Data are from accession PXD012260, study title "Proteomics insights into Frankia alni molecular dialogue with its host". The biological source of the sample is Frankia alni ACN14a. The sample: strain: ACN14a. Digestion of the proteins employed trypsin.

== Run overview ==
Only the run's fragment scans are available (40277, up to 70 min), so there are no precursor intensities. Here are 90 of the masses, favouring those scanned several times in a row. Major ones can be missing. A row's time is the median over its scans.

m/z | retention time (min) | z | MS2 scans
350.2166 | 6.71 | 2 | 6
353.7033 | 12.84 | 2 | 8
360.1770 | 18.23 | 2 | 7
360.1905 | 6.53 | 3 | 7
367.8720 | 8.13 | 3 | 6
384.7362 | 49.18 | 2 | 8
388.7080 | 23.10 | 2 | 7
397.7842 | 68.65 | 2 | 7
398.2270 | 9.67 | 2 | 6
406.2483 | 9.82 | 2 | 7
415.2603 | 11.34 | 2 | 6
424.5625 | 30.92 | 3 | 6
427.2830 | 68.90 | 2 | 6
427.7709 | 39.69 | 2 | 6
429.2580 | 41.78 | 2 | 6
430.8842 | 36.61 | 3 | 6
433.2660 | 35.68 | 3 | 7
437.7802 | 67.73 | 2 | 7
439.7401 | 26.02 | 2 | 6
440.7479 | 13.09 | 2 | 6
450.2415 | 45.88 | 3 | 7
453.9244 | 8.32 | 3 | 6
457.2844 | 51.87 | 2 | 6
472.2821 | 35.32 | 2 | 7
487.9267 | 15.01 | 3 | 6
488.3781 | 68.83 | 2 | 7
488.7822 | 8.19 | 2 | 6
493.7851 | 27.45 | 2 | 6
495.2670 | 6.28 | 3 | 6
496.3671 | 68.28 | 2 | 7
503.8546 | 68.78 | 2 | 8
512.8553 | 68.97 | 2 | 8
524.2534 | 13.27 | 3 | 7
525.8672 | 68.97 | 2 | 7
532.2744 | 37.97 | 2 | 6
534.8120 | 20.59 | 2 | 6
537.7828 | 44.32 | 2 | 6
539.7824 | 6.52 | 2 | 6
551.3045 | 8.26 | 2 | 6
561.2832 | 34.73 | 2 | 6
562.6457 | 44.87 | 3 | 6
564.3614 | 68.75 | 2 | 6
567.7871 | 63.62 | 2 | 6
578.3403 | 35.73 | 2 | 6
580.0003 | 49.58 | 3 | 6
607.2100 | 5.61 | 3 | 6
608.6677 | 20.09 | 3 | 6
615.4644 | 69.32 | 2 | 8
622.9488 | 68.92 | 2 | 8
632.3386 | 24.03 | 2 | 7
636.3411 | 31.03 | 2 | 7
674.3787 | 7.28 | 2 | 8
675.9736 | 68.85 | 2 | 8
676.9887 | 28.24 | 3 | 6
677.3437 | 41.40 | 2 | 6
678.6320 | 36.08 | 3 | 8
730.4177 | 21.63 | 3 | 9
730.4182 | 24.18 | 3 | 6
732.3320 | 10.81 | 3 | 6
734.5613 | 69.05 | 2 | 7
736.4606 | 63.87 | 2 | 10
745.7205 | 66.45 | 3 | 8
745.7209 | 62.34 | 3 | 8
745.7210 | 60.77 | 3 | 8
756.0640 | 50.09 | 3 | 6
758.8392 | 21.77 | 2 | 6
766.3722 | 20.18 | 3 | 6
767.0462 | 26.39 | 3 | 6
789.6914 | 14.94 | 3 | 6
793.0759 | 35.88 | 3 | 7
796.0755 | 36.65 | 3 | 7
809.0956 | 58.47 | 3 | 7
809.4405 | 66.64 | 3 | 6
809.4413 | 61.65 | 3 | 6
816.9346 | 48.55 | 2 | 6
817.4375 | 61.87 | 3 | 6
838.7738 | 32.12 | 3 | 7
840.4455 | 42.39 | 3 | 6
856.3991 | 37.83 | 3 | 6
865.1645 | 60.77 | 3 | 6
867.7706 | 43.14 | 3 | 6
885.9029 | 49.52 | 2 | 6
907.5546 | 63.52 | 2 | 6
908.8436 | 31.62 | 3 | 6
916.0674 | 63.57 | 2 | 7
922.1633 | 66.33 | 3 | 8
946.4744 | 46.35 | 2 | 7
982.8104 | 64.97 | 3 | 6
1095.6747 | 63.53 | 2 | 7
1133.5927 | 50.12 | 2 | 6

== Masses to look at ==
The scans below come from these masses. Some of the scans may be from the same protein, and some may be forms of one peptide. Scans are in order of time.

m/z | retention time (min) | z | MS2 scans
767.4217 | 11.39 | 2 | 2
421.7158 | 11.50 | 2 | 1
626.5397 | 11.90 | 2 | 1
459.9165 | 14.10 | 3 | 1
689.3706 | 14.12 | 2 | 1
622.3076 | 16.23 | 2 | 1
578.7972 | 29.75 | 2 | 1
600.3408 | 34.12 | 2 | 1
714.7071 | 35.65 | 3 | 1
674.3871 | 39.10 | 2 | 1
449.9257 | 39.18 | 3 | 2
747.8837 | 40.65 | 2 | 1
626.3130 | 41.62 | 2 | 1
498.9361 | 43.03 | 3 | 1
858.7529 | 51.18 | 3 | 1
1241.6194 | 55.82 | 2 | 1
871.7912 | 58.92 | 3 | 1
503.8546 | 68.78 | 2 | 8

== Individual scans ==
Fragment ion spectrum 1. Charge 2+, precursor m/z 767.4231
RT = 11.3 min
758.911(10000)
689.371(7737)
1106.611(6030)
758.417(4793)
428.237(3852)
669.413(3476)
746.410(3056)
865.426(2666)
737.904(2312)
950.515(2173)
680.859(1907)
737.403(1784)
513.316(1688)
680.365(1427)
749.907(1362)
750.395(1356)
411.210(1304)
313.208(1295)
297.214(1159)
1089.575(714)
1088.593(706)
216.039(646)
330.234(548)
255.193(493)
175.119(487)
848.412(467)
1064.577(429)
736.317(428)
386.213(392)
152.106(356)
Assigned peaks:
175.119 → y1
513.316 → y5
669.413 → y6
1106.611 → y11
689.371 → y13^2
313.208 → b2
428.237 → b3
750.395 → b7
865.426 → b8
680.365 → b13^2
1088.593 → y11-18
1089.575 → y11-17
680.859 → y13-17^2
411.210 → b3-17
848.412 → b8-17
758.417 → precursor-18^2
758.911 → precursor-17^2
Top candidate: RRDPGPADRPLAGR
Certainty: high, 99%

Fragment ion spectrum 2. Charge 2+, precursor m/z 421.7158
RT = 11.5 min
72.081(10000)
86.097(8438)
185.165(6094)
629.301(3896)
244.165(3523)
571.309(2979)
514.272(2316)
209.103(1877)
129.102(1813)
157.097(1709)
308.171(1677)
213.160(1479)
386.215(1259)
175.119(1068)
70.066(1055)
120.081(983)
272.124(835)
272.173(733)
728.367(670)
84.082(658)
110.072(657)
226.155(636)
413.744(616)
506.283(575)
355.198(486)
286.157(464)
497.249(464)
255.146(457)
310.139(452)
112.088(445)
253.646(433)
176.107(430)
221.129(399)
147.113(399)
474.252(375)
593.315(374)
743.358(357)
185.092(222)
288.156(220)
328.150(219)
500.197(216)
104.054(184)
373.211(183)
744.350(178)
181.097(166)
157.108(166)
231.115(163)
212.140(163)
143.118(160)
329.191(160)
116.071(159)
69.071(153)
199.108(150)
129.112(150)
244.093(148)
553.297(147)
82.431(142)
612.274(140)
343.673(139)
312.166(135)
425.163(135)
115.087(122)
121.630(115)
Assigned peaks:
147.113 → y1
244.165 → y2
373.211 → y3
474.252 → y4
571.309 → y5
286.157 → y5^2
343.673 → y6^2
743.358 → y7
157.097 → b2
272.124 → b3
226.155 → y2-18
355.198 → y3-18
553.297 → y5-18
129.102 → a2
310.139 → int PTE-18
328.150 → int PTE
70.066 → imm(P)
72.081 → imm(V)
84.082 → imm(K-17)
Top candidate: VGDPTEPK
Certainty: high, 99%
Likely also present: IVDQGGPR (2+, m/z 421.23): y1 175.119, b2 213.160, y2 272.173, y3 329.191, y4 386.215, y5 514.272, y6 629.301, y7 728.367

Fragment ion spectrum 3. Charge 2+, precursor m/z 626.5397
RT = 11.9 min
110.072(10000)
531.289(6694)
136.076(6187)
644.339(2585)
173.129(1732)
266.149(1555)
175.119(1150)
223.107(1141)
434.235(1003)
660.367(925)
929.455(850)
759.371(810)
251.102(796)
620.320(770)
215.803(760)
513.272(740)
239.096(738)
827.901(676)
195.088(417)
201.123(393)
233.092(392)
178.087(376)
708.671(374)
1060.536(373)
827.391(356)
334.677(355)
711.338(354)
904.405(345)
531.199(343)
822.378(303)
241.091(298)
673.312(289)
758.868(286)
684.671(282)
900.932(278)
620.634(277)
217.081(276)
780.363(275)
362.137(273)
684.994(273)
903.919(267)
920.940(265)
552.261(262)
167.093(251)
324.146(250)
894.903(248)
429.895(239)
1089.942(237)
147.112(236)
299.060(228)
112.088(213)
Assigned peaks: nothing assigned
Top candidate: none found

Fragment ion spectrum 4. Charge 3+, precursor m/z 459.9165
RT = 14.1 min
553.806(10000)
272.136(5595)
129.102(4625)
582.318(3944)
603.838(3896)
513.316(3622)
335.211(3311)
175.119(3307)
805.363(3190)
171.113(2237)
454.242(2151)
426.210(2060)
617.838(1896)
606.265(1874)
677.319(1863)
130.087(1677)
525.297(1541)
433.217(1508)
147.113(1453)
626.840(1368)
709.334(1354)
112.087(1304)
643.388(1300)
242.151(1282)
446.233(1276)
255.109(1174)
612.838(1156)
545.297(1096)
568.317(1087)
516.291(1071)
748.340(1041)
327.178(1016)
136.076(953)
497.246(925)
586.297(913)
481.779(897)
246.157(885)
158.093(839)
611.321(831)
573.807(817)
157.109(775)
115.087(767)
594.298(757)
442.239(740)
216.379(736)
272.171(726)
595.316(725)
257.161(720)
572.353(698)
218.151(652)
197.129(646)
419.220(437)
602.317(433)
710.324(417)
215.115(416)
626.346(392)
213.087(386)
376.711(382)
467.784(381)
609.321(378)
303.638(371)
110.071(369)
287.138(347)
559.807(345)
Compared with scan 1, the neutral mass is about 156.10 Da lighter. Shared peaks include that scan's y1 and y5. Shifted by that mass, divided by the ion's charge: scan 1's b3 to 272.136 (b2 here), b7 to 594.298 (b6 here), b8 to 709.334 (b7 here), b13^2 to 602.317 (b12^2 here), y13^2 to 611.321 (y12^2 here).
Assigned peaks:
175.119 → y1
513.316 → y5
257.161 → y5^2
335.211 → y6^2
553.806 → y11^2
611.321 → y12^2
272.136 → b2
426.210 → b4
594.298 → b6
709.334 → b7
433.217 → b8^2
573.807 → b11^2
602.317 → b12^2
157.109 → y1-18
158.093 → y1-17
215.115 → y2-17
545.297 → y11-17^2
255.109 → b2-17
454.242 → precursor-17^3
213.087 → int DP
242.151 → int LAG
112.087 → imm(R-17)
Top candidate: RDPGPADRPLAGR
Certainty: high, 99%

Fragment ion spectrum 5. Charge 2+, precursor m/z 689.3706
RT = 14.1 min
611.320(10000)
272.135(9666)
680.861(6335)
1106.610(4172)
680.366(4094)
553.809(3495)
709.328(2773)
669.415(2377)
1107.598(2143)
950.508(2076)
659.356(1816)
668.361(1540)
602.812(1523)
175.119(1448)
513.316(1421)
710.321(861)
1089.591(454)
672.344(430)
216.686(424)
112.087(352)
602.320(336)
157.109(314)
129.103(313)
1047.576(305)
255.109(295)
Same neutral mass as scan 4, at another charge and at about the same time. Shared peaks include that scan's b2, b7, b12^2, y1, y5, y11^2 and y12^2.
Assigned peaks:
175.119 → y1
513.316 → y5
669.415 → y6
1106.610 → y11
553.809 → y11^2
611.320 → y12^2
272.135 → b2
709.328 → b7
602.320 → b12^2
157.109 → y1-18
1089.591 → y11-17
602.812 → y12-17^2
255.109 → b2-17
680.366 → precursor-18^2
680.861 → precursor-17^2
112.087 → imm(R-17)
Top candidate: RDPGPADRPLAGR
Certainty: fairly high, 90%

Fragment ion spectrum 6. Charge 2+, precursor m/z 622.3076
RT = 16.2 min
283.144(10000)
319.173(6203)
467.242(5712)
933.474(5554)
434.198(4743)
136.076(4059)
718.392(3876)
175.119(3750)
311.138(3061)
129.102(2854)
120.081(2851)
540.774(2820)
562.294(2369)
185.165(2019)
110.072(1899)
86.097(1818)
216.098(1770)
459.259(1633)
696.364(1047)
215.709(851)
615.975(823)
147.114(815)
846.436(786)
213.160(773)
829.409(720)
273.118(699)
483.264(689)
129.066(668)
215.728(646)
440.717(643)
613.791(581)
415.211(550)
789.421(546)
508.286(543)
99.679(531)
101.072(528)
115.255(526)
Assigned peaks: nothing assigned
Top candidate: none found

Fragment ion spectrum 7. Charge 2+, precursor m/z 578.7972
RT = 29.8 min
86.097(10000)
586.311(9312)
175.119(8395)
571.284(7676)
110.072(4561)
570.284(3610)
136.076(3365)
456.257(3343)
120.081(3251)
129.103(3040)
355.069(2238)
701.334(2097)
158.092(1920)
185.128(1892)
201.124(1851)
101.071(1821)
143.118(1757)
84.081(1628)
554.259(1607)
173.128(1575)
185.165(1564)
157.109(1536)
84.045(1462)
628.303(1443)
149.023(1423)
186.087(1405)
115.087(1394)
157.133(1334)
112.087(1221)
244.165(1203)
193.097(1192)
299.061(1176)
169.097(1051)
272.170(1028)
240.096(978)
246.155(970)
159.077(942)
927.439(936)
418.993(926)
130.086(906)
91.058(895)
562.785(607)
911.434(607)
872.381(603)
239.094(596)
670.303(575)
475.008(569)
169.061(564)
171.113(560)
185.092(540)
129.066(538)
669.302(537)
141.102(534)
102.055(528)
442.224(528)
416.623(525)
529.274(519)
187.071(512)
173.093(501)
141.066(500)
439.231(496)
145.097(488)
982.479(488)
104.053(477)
Assigned peaks:
175.119 → y1
246.155 → y2
586.311 → y5
701.334 → y6
456.257 → b4
571.284 → b5
628.303 → b6
911.434 → b8
982.479 → b9
157.109 → y1-18
158.092 → y1-17
439.231 → b4-17
554.259 → b5-17
570.284 → precursor-17^2
157.133 → int AL-28
185.128 → int AL
86.097 → imm(L/I)
112.087 → imm(R-17)
Top candidate: RALDDGPWAR
Certainty: high, 99%

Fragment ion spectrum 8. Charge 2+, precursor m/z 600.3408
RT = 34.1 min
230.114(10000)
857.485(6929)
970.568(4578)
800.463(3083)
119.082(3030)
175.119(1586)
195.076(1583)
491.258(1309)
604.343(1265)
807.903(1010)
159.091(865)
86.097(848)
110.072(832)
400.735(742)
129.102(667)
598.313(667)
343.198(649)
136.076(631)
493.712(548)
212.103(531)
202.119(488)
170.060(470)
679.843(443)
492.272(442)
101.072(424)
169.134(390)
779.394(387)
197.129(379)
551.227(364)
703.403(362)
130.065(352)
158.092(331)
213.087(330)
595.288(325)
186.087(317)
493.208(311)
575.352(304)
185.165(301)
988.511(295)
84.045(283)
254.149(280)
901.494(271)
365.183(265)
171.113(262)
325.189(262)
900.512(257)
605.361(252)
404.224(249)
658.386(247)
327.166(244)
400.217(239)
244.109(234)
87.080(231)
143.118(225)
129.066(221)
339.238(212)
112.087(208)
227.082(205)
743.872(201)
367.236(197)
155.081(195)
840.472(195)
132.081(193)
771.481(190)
Assigned peaks:
175.119 → y1
404.224 → y4
491.258 → y5
604.343 → y6
800.463 → y8
400.735 → y8^2
857.485 → y9
970.568 → y10
230.114 → b2
343.198 → b3
400.217 → b4
158.092 → y1-17
212.103 → b2-18
213.087 → b2-17
325.189 → b3-18
202.119 → a2
143.118 → int IG-28
155.081 → int GP
169.134 → int PV-28
171.113 → int IG
197.129 → int PV
254.149 → int GPV
367.236 → int IGPV
84.045 → imm(Q-17)
86.097 → imm(L/I)
101.072 → imm(Q)
112.087 → imm(R-17)
Top candidate: TQIGPVISASAR
Certainty: high, 99%

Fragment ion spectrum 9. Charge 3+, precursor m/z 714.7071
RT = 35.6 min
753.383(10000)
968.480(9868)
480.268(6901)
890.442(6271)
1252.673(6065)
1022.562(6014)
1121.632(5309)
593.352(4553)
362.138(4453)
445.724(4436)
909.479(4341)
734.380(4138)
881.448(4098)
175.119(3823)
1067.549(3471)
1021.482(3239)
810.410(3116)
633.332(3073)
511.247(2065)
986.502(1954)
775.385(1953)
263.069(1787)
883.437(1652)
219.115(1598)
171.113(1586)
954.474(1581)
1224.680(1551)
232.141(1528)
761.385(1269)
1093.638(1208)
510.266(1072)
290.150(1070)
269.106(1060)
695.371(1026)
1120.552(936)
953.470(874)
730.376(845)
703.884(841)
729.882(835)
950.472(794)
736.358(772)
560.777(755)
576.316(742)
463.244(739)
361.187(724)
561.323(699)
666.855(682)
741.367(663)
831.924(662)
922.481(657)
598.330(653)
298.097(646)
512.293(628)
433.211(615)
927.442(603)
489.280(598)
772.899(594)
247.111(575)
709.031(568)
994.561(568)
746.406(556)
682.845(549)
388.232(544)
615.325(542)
Assigned peaks:
175.119 → y1
480.268 → y4
593.352 → y5
753.383 → y6
890.442 → y7
445.724 → y7^2
1021.482 → y8
511.247 → y8^2
1120.552 → y9
560.777 → y9^2
666.855 → y11^2
772.899 → y13^2
986.502 → y17^2
171.113 → b2
598.330 → b6
810.410 → b8
909.479 → b9
1022.562 → b10
1121.632 → b11
561.323 → b11^2
1252.673 → b12
775.385 → b14^2
831.924 → b15^2
463.244 → y4-17
736.358 → y6-17
994.561 → a10
1093.638 → a11
1224.680 → a12
709.031 → precursor-17^3
269.106 → int MH
298.097 → int HC[Carbamidomethyl]
Top candidate: AVEAARPDVLVMHC[Carbamidomethyl]LPAHR
Certainty: high, 99%

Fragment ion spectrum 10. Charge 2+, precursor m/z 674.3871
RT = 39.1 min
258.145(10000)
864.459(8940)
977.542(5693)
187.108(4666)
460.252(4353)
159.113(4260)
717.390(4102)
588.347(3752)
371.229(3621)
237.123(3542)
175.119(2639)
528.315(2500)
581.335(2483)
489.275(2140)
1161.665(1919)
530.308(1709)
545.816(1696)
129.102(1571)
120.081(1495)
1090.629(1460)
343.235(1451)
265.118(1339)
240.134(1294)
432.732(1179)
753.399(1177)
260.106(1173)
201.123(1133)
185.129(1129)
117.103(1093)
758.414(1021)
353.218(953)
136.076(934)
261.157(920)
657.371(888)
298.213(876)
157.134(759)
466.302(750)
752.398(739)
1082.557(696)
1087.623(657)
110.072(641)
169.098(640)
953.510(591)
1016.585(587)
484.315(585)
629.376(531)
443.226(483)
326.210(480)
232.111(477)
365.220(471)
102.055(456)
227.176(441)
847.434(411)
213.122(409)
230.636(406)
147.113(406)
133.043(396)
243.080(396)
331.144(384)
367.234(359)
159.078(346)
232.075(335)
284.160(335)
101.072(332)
Assigned peaks:
175.119 → y1
460.252 → y4
588.347 → y5
717.390 → y6
864.459 → y7
432.732 → y7^2
977.542 → y8
489.275 → y8^2
1090.629 → y9
545.816 → y9^2
1161.665 → y10
581.335 → y10^2
187.108 → b2
258.145 → b3
371.229 → b4
484.315 → b5
443.226 → y4-17
847.434 → y7-17
169.098 → b2-18
240.134 → b3-18
353.218 → b4-18
466.302 → b5-18
159.113 → a2
343.235 → a4
157.134 → int AL-28
185.129 → int AL
227.176 → int LL
298.213 → int ALL
102.055 → imm(E)
120.081 → imm(F)
Top candidate: SVALLFEKPSTR
Certainty: high, 99%

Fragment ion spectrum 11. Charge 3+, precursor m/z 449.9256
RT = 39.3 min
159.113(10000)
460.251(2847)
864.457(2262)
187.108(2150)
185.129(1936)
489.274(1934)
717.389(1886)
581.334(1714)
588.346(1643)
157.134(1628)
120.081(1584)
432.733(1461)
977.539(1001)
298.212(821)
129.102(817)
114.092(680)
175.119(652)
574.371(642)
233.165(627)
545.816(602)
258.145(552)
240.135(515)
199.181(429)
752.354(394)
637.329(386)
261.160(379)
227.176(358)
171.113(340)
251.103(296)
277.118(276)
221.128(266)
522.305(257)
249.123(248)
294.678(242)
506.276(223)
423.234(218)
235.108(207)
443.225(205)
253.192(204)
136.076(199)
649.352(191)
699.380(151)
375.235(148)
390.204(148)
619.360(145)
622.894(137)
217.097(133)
Same neutral mass as scan 10, in a different charge state and at about the same time. The peaks in common include that scan's y5, y6, y7, y7^2, y8, y8^2, y9^2 and y10^2.
Assigned peaks:
175.119 → y1
460.251 → y4
588.346 → y5
294.678 → y5^2
717.389 → y6
864.457 → y7
432.733 → y7^2
977.539 → y8
489.274 → y8^2
545.816 → y9^2
581.334 → y10^2
187.108 → b2
258.145 → b3
443.225 → y4-17
699.380 → y6-18
240.135 → b3-18
159.113 → a2
157.134 → int AL-28
171.113 → int VA
185.129 → int AL
199.181 → int LL-28
227.176 → int LL
233.165 → int LF-28
249.123 → int FE-28
261.160 → int LF
277.118 → int FE
298.212 → int ALL
390.204 → int LFE
120.081 → imm(F)
Top candidate: SVALLFEKPSTR
Certainty: high, 99%

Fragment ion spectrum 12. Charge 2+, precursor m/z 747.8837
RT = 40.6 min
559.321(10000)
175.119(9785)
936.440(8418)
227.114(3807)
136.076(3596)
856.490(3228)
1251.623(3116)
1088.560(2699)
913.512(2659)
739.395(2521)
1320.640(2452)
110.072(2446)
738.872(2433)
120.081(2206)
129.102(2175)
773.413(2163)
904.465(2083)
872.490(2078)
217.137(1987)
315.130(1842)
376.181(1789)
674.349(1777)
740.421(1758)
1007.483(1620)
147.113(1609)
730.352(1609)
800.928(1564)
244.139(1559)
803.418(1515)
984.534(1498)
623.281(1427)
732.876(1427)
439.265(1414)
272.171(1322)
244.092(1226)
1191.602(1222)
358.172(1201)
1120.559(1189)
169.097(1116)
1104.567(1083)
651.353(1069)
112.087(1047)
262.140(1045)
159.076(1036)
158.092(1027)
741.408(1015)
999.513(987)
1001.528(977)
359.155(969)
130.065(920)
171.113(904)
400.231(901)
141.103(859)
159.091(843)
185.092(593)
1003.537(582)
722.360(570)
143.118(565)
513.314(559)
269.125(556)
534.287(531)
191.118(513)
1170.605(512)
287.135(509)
Assigned peaks:
175.119 → y1
559.321 → y5
674.349 → y6
773.413 → y7
872.490 → y8
1001.528 → y9
1088.560 → y10
1251.623 → y11
244.139 → b2
623.281 → b5
936.440 → b8
1007.483 → b9
1120.559 → b10
1191.602 → b11
1320.640 → b12
158.092 → y1-17
287.135 → y2-17
358.172 → y3-17
227.114 → b2-17
738.872 → precursor-18^2
112.087 → imm(R-17)
136.076 → imm(Y)
Top candidate: SRYSEVVDALAER
Certainty: high, 99%

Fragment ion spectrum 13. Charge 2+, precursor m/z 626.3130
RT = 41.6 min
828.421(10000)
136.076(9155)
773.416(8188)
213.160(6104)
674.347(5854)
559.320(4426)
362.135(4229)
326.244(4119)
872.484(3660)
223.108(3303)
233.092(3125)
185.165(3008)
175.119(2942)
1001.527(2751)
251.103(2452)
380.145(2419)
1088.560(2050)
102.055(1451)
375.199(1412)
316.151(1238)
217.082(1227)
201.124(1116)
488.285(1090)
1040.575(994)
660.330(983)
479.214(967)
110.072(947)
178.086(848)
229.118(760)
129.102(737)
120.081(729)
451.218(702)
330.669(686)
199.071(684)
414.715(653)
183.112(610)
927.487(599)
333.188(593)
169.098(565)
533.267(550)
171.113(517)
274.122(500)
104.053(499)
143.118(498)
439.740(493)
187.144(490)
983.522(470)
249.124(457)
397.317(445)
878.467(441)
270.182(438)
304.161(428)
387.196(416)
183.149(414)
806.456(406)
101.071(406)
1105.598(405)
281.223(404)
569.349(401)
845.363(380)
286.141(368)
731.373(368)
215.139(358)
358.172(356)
Relative to scan 12, this peptide measures about 243.14 Da lighter. The peaks in common include scan 12's y1, y5, y6, y7, y8, y9 and y10. Moved by the same mass: that scan's b5 to 380.145 (b3 here).
Assigned peaks:
175.119 → y1
304.161 → y2
375.199 → y3
488.285 → y4
559.320 → y5
674.347 → y6
773.416 → y7
872.484 → y8
1001.527 → y9
1088.560 → y10
251.103 → b2
380.145 → b3
479.214 → b4
358.172 → y3-17
983.522 → y9-18
233.092 → b2-18
362.135 → b3-18
223.108 → a2
451.218 → a4
199.071 → int SE-18
201.124 → int EV-28
217.082 → int SE
229.118 → int EV
286.141 → int VDA
316.151 → int SEV
102.055 → imm(E)
136.076 → imm(Y)
Top candidate: YSEVVDALAER
Certainty: high, 99%
Likely also present: IVLVPAPTETGR (2+, m/z 626.87): b2 213.160, b3 326.244, y3 333.188, y6 660.330, y7 731.373, y8 828.421, y9 927.487, y10 1040.575

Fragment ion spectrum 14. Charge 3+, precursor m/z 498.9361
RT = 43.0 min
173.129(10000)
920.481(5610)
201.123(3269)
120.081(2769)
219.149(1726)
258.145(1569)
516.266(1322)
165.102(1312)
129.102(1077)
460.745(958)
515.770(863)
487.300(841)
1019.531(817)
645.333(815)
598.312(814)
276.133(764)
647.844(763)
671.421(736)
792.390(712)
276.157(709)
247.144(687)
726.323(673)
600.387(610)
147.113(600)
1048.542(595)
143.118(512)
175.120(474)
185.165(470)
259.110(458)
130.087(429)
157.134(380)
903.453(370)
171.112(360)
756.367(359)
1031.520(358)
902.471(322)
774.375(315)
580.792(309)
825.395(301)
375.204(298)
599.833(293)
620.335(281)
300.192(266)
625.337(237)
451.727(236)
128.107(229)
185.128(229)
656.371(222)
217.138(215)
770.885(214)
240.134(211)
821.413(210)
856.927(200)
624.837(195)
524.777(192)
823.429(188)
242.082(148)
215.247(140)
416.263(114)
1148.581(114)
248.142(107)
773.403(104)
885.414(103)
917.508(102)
Assigned peaks:
147.113 → y1
276.157 → y2
823.429 → y6
920.481 → y7
460.745 → y7^2
1048.542 → y8
524.777 → y8^2
598.312 → y9^2
647.844 → y10^2
201.123 → b2
300.192 → b3
129.102 → y1-18
130.087 → y1-17
258.145 → y2-18
902.471 → y7-18
903.453 → y7-17
1031.520 → y8-17
515.770 → y8-18^2
516.266 → y8-17^2
173.129 → a2
219.149 → int VF-28
247.144 → int VF
276.133 → int FQ
375.204 → int VFQ
645.333 → int PYRLD
774.375 → int PYRLDE
120.081 → imm(F)
Top candidate: SLVFQPYRLDEK
Certainty: high, 99%

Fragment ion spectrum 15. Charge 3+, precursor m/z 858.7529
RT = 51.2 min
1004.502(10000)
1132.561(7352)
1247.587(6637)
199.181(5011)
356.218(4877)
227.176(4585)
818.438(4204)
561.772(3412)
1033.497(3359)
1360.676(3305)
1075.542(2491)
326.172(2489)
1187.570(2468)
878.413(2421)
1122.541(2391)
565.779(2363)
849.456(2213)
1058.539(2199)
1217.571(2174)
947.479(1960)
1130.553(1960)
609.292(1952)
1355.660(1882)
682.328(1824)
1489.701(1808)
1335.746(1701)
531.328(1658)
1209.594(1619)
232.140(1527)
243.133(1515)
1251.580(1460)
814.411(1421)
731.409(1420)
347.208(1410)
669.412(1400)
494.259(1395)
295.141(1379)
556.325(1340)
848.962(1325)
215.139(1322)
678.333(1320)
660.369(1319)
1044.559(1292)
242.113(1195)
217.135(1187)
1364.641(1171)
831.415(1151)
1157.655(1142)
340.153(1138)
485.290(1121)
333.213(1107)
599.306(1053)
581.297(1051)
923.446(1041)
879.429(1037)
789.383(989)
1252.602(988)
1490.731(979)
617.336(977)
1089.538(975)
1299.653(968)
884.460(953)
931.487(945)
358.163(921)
Assigned peaks:
232.140 → y2
617.336 → y7
878.413 → y10
1122.541 → y12
561.772 → y12^2
682.328 → y15^2
884.460 → b10
1209.594 → b13
814.411 → y10-64
1058.539 → y12-64
Top candidate: TGSVAVNSPAPLDPGSPFGGM[Oxidation]GASGIGR at M+2
Certainty: low, 40%

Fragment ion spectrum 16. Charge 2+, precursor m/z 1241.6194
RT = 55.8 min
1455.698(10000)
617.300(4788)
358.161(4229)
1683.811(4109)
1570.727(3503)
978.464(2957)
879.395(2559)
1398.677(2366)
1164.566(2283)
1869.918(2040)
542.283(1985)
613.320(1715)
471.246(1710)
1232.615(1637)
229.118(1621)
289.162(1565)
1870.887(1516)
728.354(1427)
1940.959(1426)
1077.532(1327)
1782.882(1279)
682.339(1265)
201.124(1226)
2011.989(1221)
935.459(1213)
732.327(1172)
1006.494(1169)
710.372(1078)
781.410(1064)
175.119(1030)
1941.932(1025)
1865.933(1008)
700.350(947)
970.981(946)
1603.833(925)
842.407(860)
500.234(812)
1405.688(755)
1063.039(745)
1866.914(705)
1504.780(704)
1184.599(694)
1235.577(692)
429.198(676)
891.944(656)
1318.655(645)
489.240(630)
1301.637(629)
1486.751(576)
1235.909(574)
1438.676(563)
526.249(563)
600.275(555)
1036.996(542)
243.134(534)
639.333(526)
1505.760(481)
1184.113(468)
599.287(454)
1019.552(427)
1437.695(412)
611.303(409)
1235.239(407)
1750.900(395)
Assigned peaks:
175.119 → y1
289.162 → y2
489.240 → y4
617.300 → y5
732.327 → y6
879.395 → y7
978.464 → y8
1077.532 → y9
1164.566 → y10
1301.637 → y11
1398.677 → y12
1455.698 → y13
728.354 → y13^2
1570.727 → y14
1683.811 → y15
842.407 → y15^2
1782.882 → y16
891.944 → y16^2
1869.918 → y17
935.459 → y17^2
1940.959 → y18
970.981 → y18^2
2011.989 → y19
1006.494 → y19^2
1063.039 → y20^2
229.118 → b2
358.161 → b3
471.246 → b4
542.283 → b5
613.320 → b6
700.350 → b7
1318.655 → b13
1405.688 → b14
1504.780 → b15
1603.833 → b16
1750.900 → b17
1865.933 → b18
599.287 → y5-18
600.275 → y5-17
1437.695 → y13-18
1438.676 → y13-17
682.339 → b7-18
781.410 → b8-18
1486.751 → b15-18
201.124 → a2
1232.615 → precursor-18^2
243.134 → int LE
Top candidate: DLEIAASVLDGPHSVVFDQAENR
Certainty: high, 99%

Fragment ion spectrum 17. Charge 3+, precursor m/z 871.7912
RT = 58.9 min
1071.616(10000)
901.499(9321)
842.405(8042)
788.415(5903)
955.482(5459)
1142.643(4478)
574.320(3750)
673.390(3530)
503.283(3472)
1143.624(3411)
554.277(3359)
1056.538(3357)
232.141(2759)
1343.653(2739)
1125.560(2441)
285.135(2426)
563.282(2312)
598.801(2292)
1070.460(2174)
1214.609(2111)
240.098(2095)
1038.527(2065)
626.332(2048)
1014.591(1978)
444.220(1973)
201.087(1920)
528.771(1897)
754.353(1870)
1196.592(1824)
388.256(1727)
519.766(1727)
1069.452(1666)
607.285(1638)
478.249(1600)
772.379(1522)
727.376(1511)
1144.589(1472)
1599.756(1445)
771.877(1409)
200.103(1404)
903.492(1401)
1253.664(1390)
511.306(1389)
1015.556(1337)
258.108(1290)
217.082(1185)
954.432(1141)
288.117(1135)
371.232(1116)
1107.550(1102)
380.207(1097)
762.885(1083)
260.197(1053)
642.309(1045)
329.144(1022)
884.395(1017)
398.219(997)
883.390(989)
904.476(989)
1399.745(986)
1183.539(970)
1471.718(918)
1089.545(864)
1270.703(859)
Assigned peaks:
260.197 → y2
388.256 → y3
503.283 → y4
574.320 → y5
673.390 → y6
788.415 → y7
901.499 → y8
1014.591 → y9
1071.616 → y10
1142.643 → y11
1270.703 → y12
1399.745 → y13
285.135 → b2
398.219 → b3
511.306 → b4
626.332 → b5
727.376 → b6
842.405 → b7
955.482 → b8
478.249 → b8^2
1056.538 → b9
528.771 → b9^2
1214.609 → b11
1343.653 → b12
1471.718 → b13
771.877 → b14^2
1599.756 → b15
371.232 → y3-17
1253.664 → y12-17
380.207 → b3-18
1038.527 → b9-18
519.766 → b9-18^2
1125.560 → b10-18
563.282 → b10-18^2
1196.592 → b11-18
598.801 → b11-18^2
201.087 → int AE
217.082 → int DT
240.098 → int EQ-18
258.108 → int EQ
288.117 → int SAE
329.144 → int AEQ
772.379 → b14^2 isotope
Top candidate: HFLLDTDLTSAEQAGILDVADQLK
Certainty: fairly high, 90%
Likely also present: AQGLVAGPMAGFDAAAIDAEFYPDGR (3+, m/z 870.75): b2 200.103, y2 232.141, y4 444.220, y5 607.285, y6 754.353, y7 883.390, y8 954.432

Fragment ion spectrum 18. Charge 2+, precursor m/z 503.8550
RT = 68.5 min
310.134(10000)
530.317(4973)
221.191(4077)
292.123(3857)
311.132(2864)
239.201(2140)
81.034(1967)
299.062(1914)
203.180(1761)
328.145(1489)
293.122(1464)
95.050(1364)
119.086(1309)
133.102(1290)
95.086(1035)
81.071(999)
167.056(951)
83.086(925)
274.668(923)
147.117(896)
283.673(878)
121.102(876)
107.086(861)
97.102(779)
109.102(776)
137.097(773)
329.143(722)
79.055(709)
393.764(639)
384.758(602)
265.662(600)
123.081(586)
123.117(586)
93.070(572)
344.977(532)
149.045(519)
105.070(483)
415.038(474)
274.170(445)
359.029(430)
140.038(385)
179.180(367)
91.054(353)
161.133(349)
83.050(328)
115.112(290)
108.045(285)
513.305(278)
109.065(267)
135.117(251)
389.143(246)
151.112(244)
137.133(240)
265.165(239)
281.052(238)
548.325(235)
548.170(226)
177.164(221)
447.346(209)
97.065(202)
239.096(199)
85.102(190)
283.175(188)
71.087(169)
Assigned peaks: nothing assigned
Top candidate: not identified

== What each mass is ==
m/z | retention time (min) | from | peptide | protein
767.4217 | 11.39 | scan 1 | RRDPGPADRPLAGR | argF
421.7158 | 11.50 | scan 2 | VGDPTEPK | Aldehyde dehydrogenase (Q0RF45)
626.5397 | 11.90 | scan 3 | unassigned | -
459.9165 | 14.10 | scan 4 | RDPGPADRPLAGR | argF
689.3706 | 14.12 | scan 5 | RDPGPADRPLAGR | argF
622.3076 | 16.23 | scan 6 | unassigned | -
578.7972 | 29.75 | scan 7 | RALDDGPWAR | Aldehyde dehydrogenase (Q0RF45)
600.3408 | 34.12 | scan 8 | TQIGPVISASAR | Aldehyde dehydrogenase (Q0RF45)
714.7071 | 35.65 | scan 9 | AVEAARPDVLVMHC[Carbamidomethyl]LPAHR | argF
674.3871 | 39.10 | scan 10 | SVALLFEKPSTR | argF
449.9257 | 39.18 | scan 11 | SVALLFEKPSTR | argF
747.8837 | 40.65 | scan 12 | SRYSEVVDALAER | Aldehyde dehydrogenase (Q0RF45)
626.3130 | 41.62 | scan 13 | YSEVVDALAER | Aldehyde dehydrogenase (Q0RF45)
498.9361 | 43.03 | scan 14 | SLVFQPYRLDEK | argF
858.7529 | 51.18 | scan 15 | TGSVAVNSPAPLDPGSPFGGM[Oxidation]GASGIGR at M+2 (only a guess) | Aldehyde dehydrogenase (Q0RF45), if the peptide is right
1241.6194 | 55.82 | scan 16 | DLEIAASVLDGPHSVVFDQAENR | argF
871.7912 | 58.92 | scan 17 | HFLLDTDLTSAEQAGILDVADQLK | argF
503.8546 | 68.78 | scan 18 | unassigned | -

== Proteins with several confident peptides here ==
- Scans 1, 4, 5, 9, 10, 11, 14, 16 and 17: 7 peptides of Ornithine carbamoyltransferase (argF, Q0RFB0). These scans cover residues 5-28, 31-56 and 242-295 of its 342 residues.
- Scans 2, 7, 8, 12 and 13: 5 peptides of Aldehyde dehydrogenase (FRAAL5273, Q0RF45). These scans cover residues 73-82, 316-328 and 334-353 of its 502 residues. Scan 15 may belong here too.